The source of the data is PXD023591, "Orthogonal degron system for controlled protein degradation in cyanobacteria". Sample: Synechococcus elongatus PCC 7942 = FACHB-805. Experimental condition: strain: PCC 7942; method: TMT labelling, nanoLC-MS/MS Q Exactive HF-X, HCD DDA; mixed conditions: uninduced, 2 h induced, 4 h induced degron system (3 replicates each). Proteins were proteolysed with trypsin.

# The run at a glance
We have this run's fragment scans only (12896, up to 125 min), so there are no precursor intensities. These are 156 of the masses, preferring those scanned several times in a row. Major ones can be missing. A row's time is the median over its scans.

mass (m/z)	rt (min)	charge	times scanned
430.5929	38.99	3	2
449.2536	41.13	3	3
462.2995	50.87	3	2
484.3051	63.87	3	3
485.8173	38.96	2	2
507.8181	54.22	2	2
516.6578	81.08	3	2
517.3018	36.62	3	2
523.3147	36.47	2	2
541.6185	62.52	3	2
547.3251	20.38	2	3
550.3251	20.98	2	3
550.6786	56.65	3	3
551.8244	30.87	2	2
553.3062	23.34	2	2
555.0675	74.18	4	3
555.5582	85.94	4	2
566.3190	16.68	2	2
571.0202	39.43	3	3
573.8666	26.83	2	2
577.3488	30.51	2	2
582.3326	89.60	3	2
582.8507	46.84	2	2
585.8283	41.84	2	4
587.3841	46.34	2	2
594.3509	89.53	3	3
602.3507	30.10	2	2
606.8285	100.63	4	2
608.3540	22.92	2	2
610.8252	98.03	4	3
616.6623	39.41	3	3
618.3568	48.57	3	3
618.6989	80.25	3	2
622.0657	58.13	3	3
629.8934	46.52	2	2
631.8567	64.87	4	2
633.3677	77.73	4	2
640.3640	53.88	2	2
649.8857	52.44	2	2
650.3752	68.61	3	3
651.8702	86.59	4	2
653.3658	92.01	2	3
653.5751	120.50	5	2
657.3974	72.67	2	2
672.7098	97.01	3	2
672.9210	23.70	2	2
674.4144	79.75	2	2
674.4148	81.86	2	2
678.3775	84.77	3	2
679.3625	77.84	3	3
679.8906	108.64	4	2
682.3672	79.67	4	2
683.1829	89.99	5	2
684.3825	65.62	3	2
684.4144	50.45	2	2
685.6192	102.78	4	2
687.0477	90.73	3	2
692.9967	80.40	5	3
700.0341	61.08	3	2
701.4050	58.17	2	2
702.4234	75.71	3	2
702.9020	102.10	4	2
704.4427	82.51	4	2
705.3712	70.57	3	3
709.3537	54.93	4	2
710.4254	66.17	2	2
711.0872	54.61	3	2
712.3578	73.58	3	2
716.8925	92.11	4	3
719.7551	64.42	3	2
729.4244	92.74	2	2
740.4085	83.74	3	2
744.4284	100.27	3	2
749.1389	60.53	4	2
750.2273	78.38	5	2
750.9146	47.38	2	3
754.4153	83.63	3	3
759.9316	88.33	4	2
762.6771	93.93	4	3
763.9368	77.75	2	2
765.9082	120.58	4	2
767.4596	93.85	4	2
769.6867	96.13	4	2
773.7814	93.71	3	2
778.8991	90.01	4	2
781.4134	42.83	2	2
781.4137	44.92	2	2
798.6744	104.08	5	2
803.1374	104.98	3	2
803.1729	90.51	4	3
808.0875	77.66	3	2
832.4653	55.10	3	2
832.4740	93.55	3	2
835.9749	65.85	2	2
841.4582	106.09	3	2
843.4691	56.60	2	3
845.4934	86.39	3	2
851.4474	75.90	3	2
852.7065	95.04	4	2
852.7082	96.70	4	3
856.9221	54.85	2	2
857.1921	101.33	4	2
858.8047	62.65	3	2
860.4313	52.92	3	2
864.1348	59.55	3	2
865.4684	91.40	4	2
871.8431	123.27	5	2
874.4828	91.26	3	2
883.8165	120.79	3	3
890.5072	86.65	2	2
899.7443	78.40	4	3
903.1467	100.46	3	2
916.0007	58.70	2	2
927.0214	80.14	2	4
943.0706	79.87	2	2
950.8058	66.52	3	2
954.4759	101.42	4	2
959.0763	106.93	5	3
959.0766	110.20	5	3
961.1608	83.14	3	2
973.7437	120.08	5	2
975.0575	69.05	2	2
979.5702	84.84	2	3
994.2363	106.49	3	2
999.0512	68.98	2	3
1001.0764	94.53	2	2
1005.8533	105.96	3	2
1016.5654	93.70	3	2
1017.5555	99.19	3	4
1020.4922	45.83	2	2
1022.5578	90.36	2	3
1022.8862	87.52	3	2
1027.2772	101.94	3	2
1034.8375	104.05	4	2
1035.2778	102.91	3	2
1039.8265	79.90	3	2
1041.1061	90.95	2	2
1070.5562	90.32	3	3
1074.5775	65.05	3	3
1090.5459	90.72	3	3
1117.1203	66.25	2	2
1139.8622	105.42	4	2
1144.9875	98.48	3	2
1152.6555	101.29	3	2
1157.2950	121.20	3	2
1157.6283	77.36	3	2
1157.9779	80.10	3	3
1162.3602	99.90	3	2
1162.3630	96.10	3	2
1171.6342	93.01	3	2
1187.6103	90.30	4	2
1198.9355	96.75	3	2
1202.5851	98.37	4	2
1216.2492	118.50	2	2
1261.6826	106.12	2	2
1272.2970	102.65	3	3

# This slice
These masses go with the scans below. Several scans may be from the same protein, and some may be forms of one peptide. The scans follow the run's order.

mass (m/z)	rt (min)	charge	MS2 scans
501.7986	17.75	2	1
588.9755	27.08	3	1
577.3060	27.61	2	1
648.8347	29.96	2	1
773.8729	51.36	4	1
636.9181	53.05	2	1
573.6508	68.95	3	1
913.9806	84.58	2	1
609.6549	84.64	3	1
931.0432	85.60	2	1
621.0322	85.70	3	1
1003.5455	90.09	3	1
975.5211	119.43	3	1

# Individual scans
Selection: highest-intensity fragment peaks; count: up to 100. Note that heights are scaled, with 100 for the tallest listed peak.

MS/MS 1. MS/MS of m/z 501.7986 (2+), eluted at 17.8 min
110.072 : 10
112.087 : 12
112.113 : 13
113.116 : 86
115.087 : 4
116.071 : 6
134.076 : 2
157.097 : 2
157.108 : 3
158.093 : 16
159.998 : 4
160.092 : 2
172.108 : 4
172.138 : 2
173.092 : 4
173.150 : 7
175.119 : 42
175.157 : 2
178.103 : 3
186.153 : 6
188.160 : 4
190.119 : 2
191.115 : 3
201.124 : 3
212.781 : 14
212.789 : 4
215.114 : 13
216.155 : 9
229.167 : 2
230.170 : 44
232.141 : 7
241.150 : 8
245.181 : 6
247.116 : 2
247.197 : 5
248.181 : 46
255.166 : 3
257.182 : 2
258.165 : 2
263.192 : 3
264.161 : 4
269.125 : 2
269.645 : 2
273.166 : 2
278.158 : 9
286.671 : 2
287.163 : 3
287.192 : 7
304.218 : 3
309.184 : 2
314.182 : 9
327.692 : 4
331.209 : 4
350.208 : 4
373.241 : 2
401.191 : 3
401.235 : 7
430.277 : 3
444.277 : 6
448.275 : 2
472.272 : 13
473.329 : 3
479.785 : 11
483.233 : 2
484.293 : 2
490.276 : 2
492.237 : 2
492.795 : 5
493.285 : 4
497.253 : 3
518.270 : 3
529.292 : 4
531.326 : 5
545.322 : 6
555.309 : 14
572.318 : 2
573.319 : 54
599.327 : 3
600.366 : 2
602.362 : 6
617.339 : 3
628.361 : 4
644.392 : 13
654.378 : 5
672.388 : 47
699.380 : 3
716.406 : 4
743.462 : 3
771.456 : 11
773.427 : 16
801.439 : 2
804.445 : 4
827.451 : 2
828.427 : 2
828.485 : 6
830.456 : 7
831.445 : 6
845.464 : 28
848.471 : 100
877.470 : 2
Best match: (+229.16)-GNATVVGR, 0.99
Fragment annotation:
* 112.087 = immonium R-17
* 157.108 = y(1)-18
* 158.093 = y(1)-17
* 175.119 = y(1)
* 215.114 = y(2)-17
* 230.170 = tag ion
* 232.141 = y(2)
* 287.192 = b(1)
* 314.182 = y(3)-17
* 331.209 = y(3)
* 373.241 = a(2)
* 401.235 = b(2)
* 430.277 = y(4)
* 444.277 = a(3)
* 472.272 = b(3)
* 492.795 = precursor-18^2
* 493.285 = precursor-17^2
* 531.326 = y(5)
* 545.322 = a(4)
* 555.309 = b(4)-18
* 573.319 = b(4)
* 602.362 = y(6)
* 644.392 = a(5)
* 654.378 = b(5)-18
* 672.388 = b(5)
* 699.380 = y(7)-17
* 716.406 = y(7)
* 743.462 = a(6)
* 771.456 = b(6)
* 828.485 = b(7)

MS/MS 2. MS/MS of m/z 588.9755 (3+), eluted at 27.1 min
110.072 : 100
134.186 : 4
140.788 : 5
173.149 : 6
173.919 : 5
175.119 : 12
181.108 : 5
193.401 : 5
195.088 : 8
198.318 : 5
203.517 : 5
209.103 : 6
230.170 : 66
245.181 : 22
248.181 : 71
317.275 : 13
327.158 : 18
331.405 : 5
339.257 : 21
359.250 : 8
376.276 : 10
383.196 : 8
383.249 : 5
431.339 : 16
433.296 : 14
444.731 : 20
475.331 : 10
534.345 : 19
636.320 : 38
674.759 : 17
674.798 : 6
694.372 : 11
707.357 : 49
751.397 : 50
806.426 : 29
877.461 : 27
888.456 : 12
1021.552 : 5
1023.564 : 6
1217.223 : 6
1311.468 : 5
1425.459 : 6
Best match: (+229.16)-YGADAVAHGC(+57.02)TGK(+229.16), 0.99
Fragment annotation:
* 110.072 = immonium H
* 181.108 = internal AH-28
* 195.088 = internal HG
* 209.103 = internal AH
* 230.170 = tag ion
* 359.250 = y(1)-17
* 376.276 = y(1)
* 433.296 = y(2)
* 444.731 = y(6)^2
* 534.345 = y(3)
* 636.320 = b(4)
* 694.372 = y(4)
* 707.357 = b(5)
* 751.397 = y(5)
* 806.426 = b(6)
* 877.461 = b(7)
* 888.456 = y(6)

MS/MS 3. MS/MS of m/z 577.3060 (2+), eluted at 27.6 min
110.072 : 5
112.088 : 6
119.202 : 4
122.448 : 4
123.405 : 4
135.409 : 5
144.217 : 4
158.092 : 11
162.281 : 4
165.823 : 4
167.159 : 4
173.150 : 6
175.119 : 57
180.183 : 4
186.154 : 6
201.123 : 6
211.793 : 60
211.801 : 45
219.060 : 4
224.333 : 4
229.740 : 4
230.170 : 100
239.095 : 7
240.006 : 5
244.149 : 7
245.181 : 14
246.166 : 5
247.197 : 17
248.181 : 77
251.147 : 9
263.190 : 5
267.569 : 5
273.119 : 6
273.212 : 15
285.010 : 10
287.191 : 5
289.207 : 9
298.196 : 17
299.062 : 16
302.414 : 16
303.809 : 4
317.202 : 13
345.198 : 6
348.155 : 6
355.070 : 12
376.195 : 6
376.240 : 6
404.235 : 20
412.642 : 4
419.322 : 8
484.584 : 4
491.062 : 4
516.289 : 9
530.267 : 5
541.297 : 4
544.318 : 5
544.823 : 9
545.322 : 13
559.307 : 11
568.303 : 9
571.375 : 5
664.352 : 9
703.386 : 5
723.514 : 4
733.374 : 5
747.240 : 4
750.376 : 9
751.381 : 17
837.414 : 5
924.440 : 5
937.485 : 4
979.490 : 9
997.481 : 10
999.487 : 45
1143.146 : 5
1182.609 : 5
Best match: (+229.16)-SSPYSIDR, 0.99
Fragment annotation:
* 112.088 = immonium R-17
* 158.092 = y(1)-17
* 175.119 = y(1)
* 230.170 = tag ion
* 273.119 = y(2)-17
* 289.207 = a(1)
* 317.202 = b(1)
* 348.155 = internal SPY
* 376.240 = a(2)
* 404.235 = b(2)
* 568.303 = precursor-18^2
* 664.352 = b(4)
* 733.374 = b(5)-18
* 750.376 = y(6)
* 751.381 = b(5)
* 837.414 = y(7)
* 979.490 = b(7)

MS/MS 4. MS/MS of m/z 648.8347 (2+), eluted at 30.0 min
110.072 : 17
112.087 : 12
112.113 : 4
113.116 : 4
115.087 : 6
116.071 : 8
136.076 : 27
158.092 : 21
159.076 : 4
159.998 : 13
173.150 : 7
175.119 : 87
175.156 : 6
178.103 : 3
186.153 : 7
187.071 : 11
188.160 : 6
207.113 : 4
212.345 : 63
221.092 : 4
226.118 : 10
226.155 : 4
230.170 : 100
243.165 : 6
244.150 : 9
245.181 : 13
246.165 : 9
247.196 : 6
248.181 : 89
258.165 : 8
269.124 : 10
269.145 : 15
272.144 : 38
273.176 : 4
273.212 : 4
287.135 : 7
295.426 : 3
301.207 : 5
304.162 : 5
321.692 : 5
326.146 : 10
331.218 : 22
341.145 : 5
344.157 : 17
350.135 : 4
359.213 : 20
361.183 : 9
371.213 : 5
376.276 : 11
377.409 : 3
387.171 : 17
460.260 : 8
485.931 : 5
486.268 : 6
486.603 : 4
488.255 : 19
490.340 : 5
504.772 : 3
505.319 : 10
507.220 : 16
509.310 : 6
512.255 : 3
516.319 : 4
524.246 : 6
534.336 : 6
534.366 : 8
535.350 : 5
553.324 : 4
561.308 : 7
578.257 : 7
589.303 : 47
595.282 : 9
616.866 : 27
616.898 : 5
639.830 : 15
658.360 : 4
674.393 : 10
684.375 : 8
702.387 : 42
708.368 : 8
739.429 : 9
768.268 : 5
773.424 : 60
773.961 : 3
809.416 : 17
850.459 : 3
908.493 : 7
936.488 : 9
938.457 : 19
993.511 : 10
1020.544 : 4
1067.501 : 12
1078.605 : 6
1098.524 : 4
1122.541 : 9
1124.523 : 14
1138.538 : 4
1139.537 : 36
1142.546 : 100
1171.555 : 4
Best match: (+229.16)-EETIAYGER, 0.99
Fragment annotation:
* 112.087 = immonium R-17
* 136.076 = immonium Y
* 158.092 = y(1)-17
* 175.119 = y(1)
* 230.170 = tag ion
* 287.135 = y(2)-17
* 304.162 = y(2)
* 331.218 = a(1)
* 344.157 = y(3)-17
* 350.135 = internal YGE
* 359.213 = b(1)
* 361.183 = y(3)
* 460.260 = a(2)
* 488.255 = b(2)
* 507.220 = y(4)-17
* 524.246 = y(4)
* 561.308 = a(3)
* 578.257 = y(5)-17
* 589.303 = b(3)
* 595.282 = y(5)
* 639.830 = precursor-18^2
* 674.393 = a(4)
* 684.375 = b(4)-18
* 702.387 = b(4)
* 708.368 = y(6)
* 773.424 = b(5)
* 809.416 = y(7)
* 908.493 = a(6)
* 936.488 = b(6)
* 938.457 = y(8)
* 993.511 = b(7)
* 1122.541 = b(8)

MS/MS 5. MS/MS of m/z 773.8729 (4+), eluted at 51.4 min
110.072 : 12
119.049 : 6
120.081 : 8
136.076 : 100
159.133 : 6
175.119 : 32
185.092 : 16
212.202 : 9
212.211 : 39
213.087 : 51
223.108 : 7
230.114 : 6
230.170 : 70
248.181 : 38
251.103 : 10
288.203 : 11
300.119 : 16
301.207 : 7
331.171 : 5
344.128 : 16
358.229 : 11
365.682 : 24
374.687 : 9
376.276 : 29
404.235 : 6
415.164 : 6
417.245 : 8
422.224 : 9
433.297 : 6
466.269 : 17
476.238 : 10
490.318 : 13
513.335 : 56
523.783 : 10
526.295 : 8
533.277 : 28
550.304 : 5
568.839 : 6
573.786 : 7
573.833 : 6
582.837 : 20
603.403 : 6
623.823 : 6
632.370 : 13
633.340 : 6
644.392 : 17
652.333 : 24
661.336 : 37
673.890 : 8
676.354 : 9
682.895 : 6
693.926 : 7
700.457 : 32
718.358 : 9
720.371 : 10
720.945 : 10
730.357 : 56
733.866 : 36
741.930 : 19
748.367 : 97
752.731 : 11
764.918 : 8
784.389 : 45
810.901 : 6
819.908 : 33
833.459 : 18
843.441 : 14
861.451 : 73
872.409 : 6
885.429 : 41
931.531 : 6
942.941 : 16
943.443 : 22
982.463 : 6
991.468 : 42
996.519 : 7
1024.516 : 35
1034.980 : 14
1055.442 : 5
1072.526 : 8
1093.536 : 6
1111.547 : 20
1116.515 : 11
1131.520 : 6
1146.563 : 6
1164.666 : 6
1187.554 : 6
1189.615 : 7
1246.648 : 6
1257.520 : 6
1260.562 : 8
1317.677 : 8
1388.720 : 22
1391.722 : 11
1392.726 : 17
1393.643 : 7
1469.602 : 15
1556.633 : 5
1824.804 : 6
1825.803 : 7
Best match: (+229.16)-SSEQSLYSPDMATYGAEDRFDHK(+229.16), 0.99
Fragment annotation:
* 110.072 = immonium H
* 120.081 = immonium F
* 136.076 = immonium Y
* 185.092 = internal SP
* 213.087 = internal PD
* 223.108 = internal YS-28
* 230.170 = tag ion
* 251.103 = internal YS
* 300.119 = internal SPD
* 344.128 = internal PDM
* 376.276 = y(1)
* 404.235 = b(2)
* 415.164 = internal PDMA
* 466.269 = y(5)^2
* 513.335 = y(2)
* 523.783 = y(6)^2
* 533.277 = b(3)
* 623.823 = y(8)^2
* 633.340 = a(4)
* 652.333 = y(9)^2
* 661.336 = b(4)
* 720.371 = a(5)
* 730.357 = b(5)-18
* 733.866 = y(10)^2
* 748.367 = b(5)
* 784.389 = y(11)^2
* 810.901 = y(12)-18^2
* 819.908 = y(12)^2
* 833.459 = a(6)
* 843.441 = b(6)-18
* 861.451 = b(6)
* 885.429 = y(13)^2
* 931.531 = y(5)
* 942.941 = y(14)^2
* 943.443 = y(14)^2 isotope
* 982.463 = y(15)-18^2
* 991.468 = y(15)^2
* 996.519 = a(7)
* 1024.516 = b(7)
* 1034.980 = y(16)^2
* 1093.536 = b(8)-18
* 1111.547 = b(8)
* 1116.515 = y(17)^2
* 1246.648 = y(8)

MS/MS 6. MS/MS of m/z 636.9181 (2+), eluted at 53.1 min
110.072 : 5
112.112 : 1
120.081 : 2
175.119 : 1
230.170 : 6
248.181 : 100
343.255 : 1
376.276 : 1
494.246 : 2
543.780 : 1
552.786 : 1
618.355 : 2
Best match: (+229.16)-LLVEAAAK(+229.16), 0.90
Fragment annotation:
* 230.170 = tag ion
* 343.255 = b(1)
* 376.276 = y(1)

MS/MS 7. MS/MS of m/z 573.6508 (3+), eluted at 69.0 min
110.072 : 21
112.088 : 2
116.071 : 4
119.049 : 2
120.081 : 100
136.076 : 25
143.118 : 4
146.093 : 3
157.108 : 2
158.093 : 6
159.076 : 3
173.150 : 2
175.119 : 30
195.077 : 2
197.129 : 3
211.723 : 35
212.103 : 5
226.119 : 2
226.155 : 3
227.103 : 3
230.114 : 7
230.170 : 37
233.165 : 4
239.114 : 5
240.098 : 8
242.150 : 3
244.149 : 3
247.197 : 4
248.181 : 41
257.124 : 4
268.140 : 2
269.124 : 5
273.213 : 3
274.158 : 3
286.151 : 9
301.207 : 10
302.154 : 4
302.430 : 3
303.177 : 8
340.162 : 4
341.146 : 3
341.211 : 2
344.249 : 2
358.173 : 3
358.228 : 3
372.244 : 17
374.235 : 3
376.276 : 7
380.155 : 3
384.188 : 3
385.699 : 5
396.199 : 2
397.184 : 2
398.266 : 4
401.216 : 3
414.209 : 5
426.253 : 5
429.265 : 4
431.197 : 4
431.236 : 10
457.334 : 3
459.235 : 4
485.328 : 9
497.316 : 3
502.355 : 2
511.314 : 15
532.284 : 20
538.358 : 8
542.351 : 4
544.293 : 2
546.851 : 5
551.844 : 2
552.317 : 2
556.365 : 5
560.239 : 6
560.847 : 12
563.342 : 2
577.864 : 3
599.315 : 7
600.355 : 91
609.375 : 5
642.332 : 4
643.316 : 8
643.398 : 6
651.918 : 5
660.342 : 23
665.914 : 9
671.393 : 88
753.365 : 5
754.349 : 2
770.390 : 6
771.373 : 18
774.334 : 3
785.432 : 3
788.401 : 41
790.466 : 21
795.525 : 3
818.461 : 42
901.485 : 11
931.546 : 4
Best match: (+229.16)-AALDAFIQQTQQR, 0.99
Fragment annotation:
* 112.088 = immonium R-17
* 120.081 = immonium F
* 157.108 = y(1)-18
* 158.093 = y(1)-17
* 175.119 = y(1)
* 212.103 = internal QT-18
* 230.114 = internal QT
* 230.170 = tag ion
* 242.150 = internal IQ
* 257.124 = internal QQ
* 273.213 = a(1)
* 286.151 = y(2)-17
* 301.207 = b(1)
* 303.177 = y(2)
* 340.162 = internal QQT-18
* 344.249 = a(2)
* 358.173 = internal QQT
* 372.244 = b(2)
* 385.699 = y(6)-18^2
* 414.209 = y(3)-17
* 431.236 = y(3)
* 457.334 = a(3)
* 485.328 = b(3)
* 532.284 = y(4)
* 600.355 = b(4)
* 642.332 = y(5)-18
* 643.316 = y(5)-17
* 643.398 = a(5)
* 660.342 = y(5)
* 671.393 = b(5)
* 770.390 = y(6)-18
* 771.373 = y(6)-17
* 788.401 = y(6)
* 790.466 = a(6)
* 818.461 = b(6)
* 901.485 = y(7)
* 931.546 = b(7)

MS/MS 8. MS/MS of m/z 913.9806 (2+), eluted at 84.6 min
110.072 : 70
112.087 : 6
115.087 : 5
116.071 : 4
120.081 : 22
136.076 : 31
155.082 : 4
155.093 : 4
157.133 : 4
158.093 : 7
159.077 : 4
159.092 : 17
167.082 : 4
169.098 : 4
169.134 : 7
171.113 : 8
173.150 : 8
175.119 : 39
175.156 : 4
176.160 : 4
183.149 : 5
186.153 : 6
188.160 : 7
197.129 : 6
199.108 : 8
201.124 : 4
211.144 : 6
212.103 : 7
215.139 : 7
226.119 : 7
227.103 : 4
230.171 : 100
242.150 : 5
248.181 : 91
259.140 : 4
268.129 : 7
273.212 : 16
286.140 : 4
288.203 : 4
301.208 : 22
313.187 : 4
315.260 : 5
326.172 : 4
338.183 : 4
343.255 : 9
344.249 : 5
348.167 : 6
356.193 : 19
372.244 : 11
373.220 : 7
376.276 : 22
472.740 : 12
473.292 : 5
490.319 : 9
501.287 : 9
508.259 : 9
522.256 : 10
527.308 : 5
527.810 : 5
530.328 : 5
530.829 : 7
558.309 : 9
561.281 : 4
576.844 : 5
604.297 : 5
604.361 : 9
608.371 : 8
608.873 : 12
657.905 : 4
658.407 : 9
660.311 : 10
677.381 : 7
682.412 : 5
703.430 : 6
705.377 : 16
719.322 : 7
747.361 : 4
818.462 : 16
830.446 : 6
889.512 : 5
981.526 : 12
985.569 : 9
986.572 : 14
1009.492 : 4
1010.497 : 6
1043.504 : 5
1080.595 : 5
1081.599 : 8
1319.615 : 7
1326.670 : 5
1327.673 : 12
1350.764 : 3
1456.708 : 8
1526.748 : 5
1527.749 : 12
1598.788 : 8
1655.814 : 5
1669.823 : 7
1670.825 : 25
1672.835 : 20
Best match: (+229.16)-AAEGFIYVWGMPTR, 0.99
Fragment annotation:
* 112.087 = immonium R-17
* 120.081 = immonium F
* 136.076 = immonium Y
* 158.093 = y(1)-17
* 159.092 = immonium W
* 175.119 = y(1)
* 230.171 = tag ion
* 259.140 = y(2)-17
* 273.212 = a(1)
* 301.208 = b(1)
* 344.249 = a(2)
* 356.193 = y(3)-17
* 372.244 = b(2)
* 373.220 = y(3)
* 473.292 = a(3)
* 501.287 = b(3)
* 558.309 = b(4)
* 561.281 = y(5)
* 677.381 = a(5)
* 705.377 = b(5)
* 747.361 = y(6)
* 818.462 = b(6)
* 981.526 = b(7)
* 1009.492 = y(8)
* 1080.595 = b(8)
* 1326.670 = y(11)
* 1526.748 = y(13)

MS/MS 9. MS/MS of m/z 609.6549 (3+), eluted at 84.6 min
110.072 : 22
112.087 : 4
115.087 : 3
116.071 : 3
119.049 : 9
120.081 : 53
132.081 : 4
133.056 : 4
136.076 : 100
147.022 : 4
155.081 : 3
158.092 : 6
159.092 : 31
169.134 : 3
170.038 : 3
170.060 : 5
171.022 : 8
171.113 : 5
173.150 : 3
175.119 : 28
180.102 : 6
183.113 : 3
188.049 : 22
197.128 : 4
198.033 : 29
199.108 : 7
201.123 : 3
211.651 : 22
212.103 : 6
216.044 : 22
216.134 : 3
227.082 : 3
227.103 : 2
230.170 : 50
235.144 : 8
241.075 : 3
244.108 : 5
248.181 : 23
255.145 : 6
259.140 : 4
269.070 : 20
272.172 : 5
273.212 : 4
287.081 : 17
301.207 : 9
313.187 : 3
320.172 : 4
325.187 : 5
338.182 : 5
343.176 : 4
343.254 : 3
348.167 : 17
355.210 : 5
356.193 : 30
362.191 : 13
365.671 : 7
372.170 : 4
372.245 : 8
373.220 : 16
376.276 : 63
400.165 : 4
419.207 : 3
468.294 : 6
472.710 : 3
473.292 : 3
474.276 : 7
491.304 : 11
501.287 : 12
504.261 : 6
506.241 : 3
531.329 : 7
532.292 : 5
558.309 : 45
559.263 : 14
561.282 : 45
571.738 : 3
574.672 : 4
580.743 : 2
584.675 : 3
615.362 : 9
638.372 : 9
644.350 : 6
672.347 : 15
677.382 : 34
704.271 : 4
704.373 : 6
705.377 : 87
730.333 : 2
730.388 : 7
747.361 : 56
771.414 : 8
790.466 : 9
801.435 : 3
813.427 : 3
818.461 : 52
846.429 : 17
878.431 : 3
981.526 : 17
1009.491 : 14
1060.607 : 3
Same neutral mass as scan 8, in a different charge state and at about the same time. The peaks in common include that scan's b(5), b(6), b(7), y(1), y(3), y(5), y(6) and y(8).
Best match: (+229.16)-AAEGFIYVWGMPTR, 0.99
Fragment annotation:
* 112.087 = immonium R-17
* 120.081 = immonium F
* 136.076 = immonium Y
* 158.092 = y(1)-17
* 159.092 = immonium W
* 171.113 = internal PT-28
* 175.119 = y(1)
* 199.108 = internal PT
* 230.170 = tag ion
* 244.108 = internal WG
* 259.140 = y(2)-17
* 273.212 = a(1)
* 301.207 = b(1)
* 343.176 = internal VWG
* 355.210 = y(3)-18
* 356.193 = y(3)-17
* 365.671 = y(6)-17^2
* 372.245 = b(2)
* 373.220 = y(3)
* 473.292 = a(3)
* 501.287 = b(3)
* 504.261 = y(4)
* 506.241 = internal YVWG
* 558.309 = b(4)
* 561.282 = y(5)
* 677.382 = a(5)
* 705.377 = b(5)
* 730.333 = y(6)-17
* 747.361 = y(6)
* 790.466 = a(6)
* 818.461 = b(6)
* 846.429 = y(7)
* 981.526 = b(7)
* 1009.491 = y(8)

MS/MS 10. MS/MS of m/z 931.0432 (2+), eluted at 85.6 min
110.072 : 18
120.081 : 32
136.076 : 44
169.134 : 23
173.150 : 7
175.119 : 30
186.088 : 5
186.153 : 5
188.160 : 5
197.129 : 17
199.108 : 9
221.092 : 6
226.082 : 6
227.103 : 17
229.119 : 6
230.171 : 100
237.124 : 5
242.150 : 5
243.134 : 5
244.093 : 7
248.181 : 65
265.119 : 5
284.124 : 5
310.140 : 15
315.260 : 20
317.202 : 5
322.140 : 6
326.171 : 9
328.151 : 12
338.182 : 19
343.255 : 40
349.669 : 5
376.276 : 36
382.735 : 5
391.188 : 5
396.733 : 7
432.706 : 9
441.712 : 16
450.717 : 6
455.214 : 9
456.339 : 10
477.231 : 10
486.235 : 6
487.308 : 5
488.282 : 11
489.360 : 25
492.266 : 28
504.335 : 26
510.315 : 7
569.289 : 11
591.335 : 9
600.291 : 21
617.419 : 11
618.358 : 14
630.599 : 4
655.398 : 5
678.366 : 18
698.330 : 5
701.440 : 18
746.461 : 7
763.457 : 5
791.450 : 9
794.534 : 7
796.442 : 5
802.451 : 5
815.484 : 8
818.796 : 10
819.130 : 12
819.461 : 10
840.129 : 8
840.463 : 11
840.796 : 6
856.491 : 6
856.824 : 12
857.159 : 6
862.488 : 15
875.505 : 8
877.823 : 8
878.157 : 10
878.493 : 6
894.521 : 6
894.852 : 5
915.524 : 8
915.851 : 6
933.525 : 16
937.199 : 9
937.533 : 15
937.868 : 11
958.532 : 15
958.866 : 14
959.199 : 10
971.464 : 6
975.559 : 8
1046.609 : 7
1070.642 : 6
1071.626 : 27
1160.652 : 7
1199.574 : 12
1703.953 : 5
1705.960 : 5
Best match: (+229.16)-FDVSIAALNPDLK(+229.16), 0.99
Fragment annotation:
* 120.081 = immonium F
* 230.171 = tag ion
* 376.276 = y(1)
* 489.360 = y(2)
* 492.266 = b(2)
* 591.335 = b(3)
* 678.366 = b(4)
* 701.440 = y(4)
* 763.457 = a(5)
* 791.450 = b(5)
* 815.484 = y(5)
* 862.488 = b(6)
* 933.525 = b(7)
* 1046.609 = b(8)
* 1070.642 = y(8)
* 1160.652 = b(9)

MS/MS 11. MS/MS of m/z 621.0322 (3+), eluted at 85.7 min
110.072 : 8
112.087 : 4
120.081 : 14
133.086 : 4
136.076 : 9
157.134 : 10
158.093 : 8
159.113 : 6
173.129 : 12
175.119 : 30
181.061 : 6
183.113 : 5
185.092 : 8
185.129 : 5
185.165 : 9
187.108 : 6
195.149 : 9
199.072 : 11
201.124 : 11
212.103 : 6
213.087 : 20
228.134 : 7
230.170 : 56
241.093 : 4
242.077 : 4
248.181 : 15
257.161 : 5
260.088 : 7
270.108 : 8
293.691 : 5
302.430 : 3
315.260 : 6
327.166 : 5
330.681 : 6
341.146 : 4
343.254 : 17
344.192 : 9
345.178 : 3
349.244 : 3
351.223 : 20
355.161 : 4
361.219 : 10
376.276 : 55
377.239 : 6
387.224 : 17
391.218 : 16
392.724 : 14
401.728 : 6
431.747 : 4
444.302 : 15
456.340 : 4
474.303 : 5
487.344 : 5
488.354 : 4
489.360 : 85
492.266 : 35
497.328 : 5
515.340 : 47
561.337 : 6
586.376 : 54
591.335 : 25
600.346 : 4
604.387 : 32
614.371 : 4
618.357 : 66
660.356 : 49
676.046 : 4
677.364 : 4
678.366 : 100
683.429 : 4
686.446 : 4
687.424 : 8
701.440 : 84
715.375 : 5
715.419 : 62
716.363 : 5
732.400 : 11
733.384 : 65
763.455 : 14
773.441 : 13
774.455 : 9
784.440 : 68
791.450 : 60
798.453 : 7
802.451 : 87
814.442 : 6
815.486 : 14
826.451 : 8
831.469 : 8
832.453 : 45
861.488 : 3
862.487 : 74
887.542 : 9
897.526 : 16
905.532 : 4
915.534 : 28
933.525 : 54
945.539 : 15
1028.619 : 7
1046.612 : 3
The same neutral mass as scan 10, at another charge and at about the same time. Shared peaks include scan 10's b(5), b(6), b(7), b(8), y(1), y(2), y(4) and y(5).
Best match: (+229.16)-FDVSIAALNPDLK(+229.16), 0.99
Fragment annotation:
* 120.081 = immonium F
* 157.134 = internal IA-28
* 159.113 = internal VS-28
* 173.129 = internal SI-28
* 183.113 = internal SI-18
* 185.092 = internal PD-28
* 185.129 = internal IA
* 187.108 = internal VS
* 201.124 = internal SI
* 212.103 = internal NP
* 213.087 = internal PD
* 228.134 = internal LN
* 230.170 = tag ion
* 293.691 = y(3)-18^2
* 349.244 = a(1)
* 351.223 = y(4)^2
* 376.276 = y(1)
* 377.239 = b(1)
* 489.360 = y(2)
* 492.266 = b(2)
* 586.376 = y(3)-18
* 591.335 = b(3)
* 604.387 = y(3)
* 660.356 = b(4)-18
* 678.366 = b(4)
* 683.429 = y(4)-18
* 701.440 = y(4)
* 763.455 = a(5)
* 773.441 = b(5)-18
* 791.450 = b(5)
* 798.453 = y(5)-17
* 815.486 = y(5)
* 862.487 = b(6)
* 905.532 = a(7)
* 933.525 = b(7)
* 1046.612 = b(8)

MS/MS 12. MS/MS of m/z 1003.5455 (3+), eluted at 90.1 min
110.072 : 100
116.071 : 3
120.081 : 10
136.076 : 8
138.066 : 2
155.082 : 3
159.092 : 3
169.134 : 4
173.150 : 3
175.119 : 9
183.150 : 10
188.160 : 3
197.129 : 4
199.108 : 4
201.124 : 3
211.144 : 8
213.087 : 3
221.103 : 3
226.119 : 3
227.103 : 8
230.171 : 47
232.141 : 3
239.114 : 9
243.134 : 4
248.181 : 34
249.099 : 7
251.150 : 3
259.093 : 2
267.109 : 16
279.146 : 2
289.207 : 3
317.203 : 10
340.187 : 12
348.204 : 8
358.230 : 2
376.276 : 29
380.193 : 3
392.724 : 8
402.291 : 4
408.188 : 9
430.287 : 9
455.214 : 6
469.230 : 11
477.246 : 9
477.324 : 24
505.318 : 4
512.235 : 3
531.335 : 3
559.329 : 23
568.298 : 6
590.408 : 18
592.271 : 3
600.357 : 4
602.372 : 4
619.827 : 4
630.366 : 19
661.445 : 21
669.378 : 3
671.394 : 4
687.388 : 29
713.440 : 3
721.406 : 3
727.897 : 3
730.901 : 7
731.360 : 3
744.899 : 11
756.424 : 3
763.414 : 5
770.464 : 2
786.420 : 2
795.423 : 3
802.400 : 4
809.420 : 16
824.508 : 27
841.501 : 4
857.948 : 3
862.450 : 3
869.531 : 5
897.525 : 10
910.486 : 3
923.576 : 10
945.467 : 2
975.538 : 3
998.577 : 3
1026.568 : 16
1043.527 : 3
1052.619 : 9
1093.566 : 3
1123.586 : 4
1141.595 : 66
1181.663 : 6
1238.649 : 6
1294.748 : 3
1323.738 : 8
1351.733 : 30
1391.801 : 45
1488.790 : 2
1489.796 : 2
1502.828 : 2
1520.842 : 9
Best match: (+229.16)-SIEAGPLEDPLHEPLEEVYALTK(+229.16), 0.99
Fragment annotation:
* 110.072 = immonium H
* 136.076 = immonium Y
* 155.082 = internal GP
* 183.150 = internal PL-28
* 199.108 = internal EP-28
* 211.144 = internal PL
* 213.087 = internal DP
* 226.119 = internal AGP
* 227.103 = internal EP
* 230.171 = tag ion
* 239.114 = internal HE-28
* 243.134 = internal IE
* 249.099 = internal HE-18
* 251.150 = internal LH
* 259.093 = internal EE
* 267.109 = internal HE
* 289.207 = a(1)
* 317.203 = b(1)
* 340.187 = internal PLE
* 348.204 = internal PLH
* 376.276 = y(1)
* 380.193 = internal LHE
* 402.291 = a(2)
* 430.287 = b(2)
* 455.214 = internal PLED
* 469.230 = internal EPLE
* 477.246 = internal PLHE
* 477.324 = y(2)
* 531.335 = a(3)
* 559.329 = b(3)
* 568.298 = internal PLEEV
* 590.408 = y(3)
* 602.372 = a(4)
* 630.366 = b(4)
* 661.445 = y(4)
* 669.378 = b(5)-18
* 687.388 = b(5)
* 731.360 = internal PLEEVY
* 744.899 = b(12)^2
* 809.420 = b(13)^2
* 824.508 = y(5)
* 857.948 = b(14)^2
* 869.531 = a(7)
* 897.525 = b(7)
* 923.576 = y(6)
* 998.577 = a(8)
* 1026.568 = b(8)
* 1043.527 = b(17)^2
* 1052.619 = y(7)
* 1123.586 = b(9)-18
* 1141.595 = b(9)
* 1181.663 = y(8)
* 1238.649 = b(10)
* 1294.748 = y(9)
* 1323.738 = a(11)
* 1351.733 = b(11)
* 1391.801 = y(10)
* 1488.790 = b(12)
* 1489.796 = b(12) isotope
* 1502.828 = y(11)-18
* 1520.842 = y(11)

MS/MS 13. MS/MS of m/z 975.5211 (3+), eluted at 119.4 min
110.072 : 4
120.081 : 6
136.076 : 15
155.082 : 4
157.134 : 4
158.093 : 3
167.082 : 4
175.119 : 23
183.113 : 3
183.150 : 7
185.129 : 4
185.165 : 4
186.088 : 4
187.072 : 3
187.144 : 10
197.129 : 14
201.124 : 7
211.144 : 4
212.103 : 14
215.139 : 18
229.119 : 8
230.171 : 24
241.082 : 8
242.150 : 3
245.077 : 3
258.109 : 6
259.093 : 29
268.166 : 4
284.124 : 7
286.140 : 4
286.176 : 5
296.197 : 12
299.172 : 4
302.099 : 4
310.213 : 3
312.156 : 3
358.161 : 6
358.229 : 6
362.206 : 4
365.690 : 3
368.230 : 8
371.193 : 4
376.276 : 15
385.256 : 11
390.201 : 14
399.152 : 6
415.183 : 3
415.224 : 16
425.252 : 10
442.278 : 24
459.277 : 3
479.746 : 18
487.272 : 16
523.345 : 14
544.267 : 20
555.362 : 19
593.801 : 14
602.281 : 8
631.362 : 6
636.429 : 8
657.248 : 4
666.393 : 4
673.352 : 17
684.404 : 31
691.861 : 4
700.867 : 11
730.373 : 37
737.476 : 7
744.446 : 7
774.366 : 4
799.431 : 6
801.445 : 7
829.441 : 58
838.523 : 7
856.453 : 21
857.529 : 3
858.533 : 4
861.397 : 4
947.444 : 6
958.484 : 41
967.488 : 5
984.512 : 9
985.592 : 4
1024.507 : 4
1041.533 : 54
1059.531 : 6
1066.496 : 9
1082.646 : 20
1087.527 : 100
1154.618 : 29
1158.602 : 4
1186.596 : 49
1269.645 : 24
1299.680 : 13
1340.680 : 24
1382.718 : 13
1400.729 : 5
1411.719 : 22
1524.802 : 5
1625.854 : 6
Best match: (+229.16)-QEWGVEEVITLAADLGQGDELGPIR, 0.90
Fragment annotation:
* 155.082 = internal GP
* 157.134 = internal LA-28
* 158.093 = y(1)-17
* 175.119 = y(1)
* 183.150 = internal PI-28
* 185.129 = internal LA
* 186.088 = internal GQ
* 187.072 = internal AD
* 187.144 = internal IT-28
* 197.129 = internal IT-18
* 201.124 = internal VE-28
* 211.144 = internal PI
* 215.139 = internal IT
* 229.119 = internal VE
* 230.171 = tag ion
* 241.082 = internal EE-18
* 245.077 = internal DE
* 258.109 = internal AAD
* 259.093 = internal EE
* 268.166 = internal LGP
* 286.140 = internal GVE
* 286.176 = internal TLA
* 299.172 = internal LGQ
* 302.099 = internal GDE
* 358.161 = internal VEE
* 358.229 = b(1)
* 368.230 = y(3)-17
* 371.193 = internal LAAD
* 385.256 = y(3)
* 415.183 = internal GVEE
* 425.252 = y(4)-17
* 442.278 = y(4)
* 459.277 = a(2)
* 487.272 = b(2)
* 555.362 = y(5)
* 666.393 = y(6)-18
* 673.352 = b(3)
* 684.404 = y(6)
* 730.373 = b(4)
* 799.431 = y(7)
* 801.445 = a(5)
* 829.441 = b(5)
* 856.453 = y(8)
* 958.484 = b(6)
* 967.488 = y(9)-17
* 984.512 = y(9)
* 1024.507 = y(10)-17
* 1041.533 = y(10)
* 1059.531 = a(7)
* 1087.527 = b(7)
* 1154.618 = y(11)
* 1158.602 = a(8)
* 1186.596 = b(8)
* 1269.645 = y(12)
* 1299.680 = b(9)
* 1340.680 = y(13)
* 1382.718 = b(10)-18
* 1400.729 = b(10)
* 1411.719 = y(14)
* 1524.802 = y(15)
* 1625.854 = y(16)

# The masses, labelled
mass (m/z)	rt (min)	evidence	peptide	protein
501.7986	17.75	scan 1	(+229.16)-GNATVVGR	argG
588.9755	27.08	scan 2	(+229.16)-YGADAVAHGC(+57.02)TGK(+229.16)	argG
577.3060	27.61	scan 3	(+229.16)-SSPYSIDR	argG
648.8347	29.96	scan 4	(+229.16)-EETIAYGER	argG
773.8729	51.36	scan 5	(+229.16)-SSEQSLYSPDMATYGAEDRFDHK(+229.16)	argG
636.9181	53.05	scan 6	(+229.16)-LLVEAAAK(+229.16)	argG
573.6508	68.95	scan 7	(+229.16)-AALDAFIQQTQQR	argG
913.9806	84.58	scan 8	(+229.16)-AAEGFIYVWGMPTR	argG
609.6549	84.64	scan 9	(+229.16)-AAEGFIYVWGMPTR	argG
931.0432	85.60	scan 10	(+229.16)-FDVSIAALNPDLK(+229.16)	argG
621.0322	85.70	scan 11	(+229.16)-FDVSIAALNPDLK(+229.16)	argG
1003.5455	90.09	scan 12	(+229.16)-SIEAGPLEDPLHEPLEEVYALTK(+229.16)	argG
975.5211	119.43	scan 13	(+229.16)-QEWGVEEVITLAADLGQGDELGPIR	argG

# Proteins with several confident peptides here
- Scans 1, 2, 3, 4, 5, 6, 7, 8, 9, 10, 11, 12 and 13: 11 peptides of Argininosuccinate synthase (argG, Q31SC8). These scans cover residues 26-50, 103-123, 130-142, 155-163, 173-180, 186-208, 324-336 and 348-392 of its 400 residues.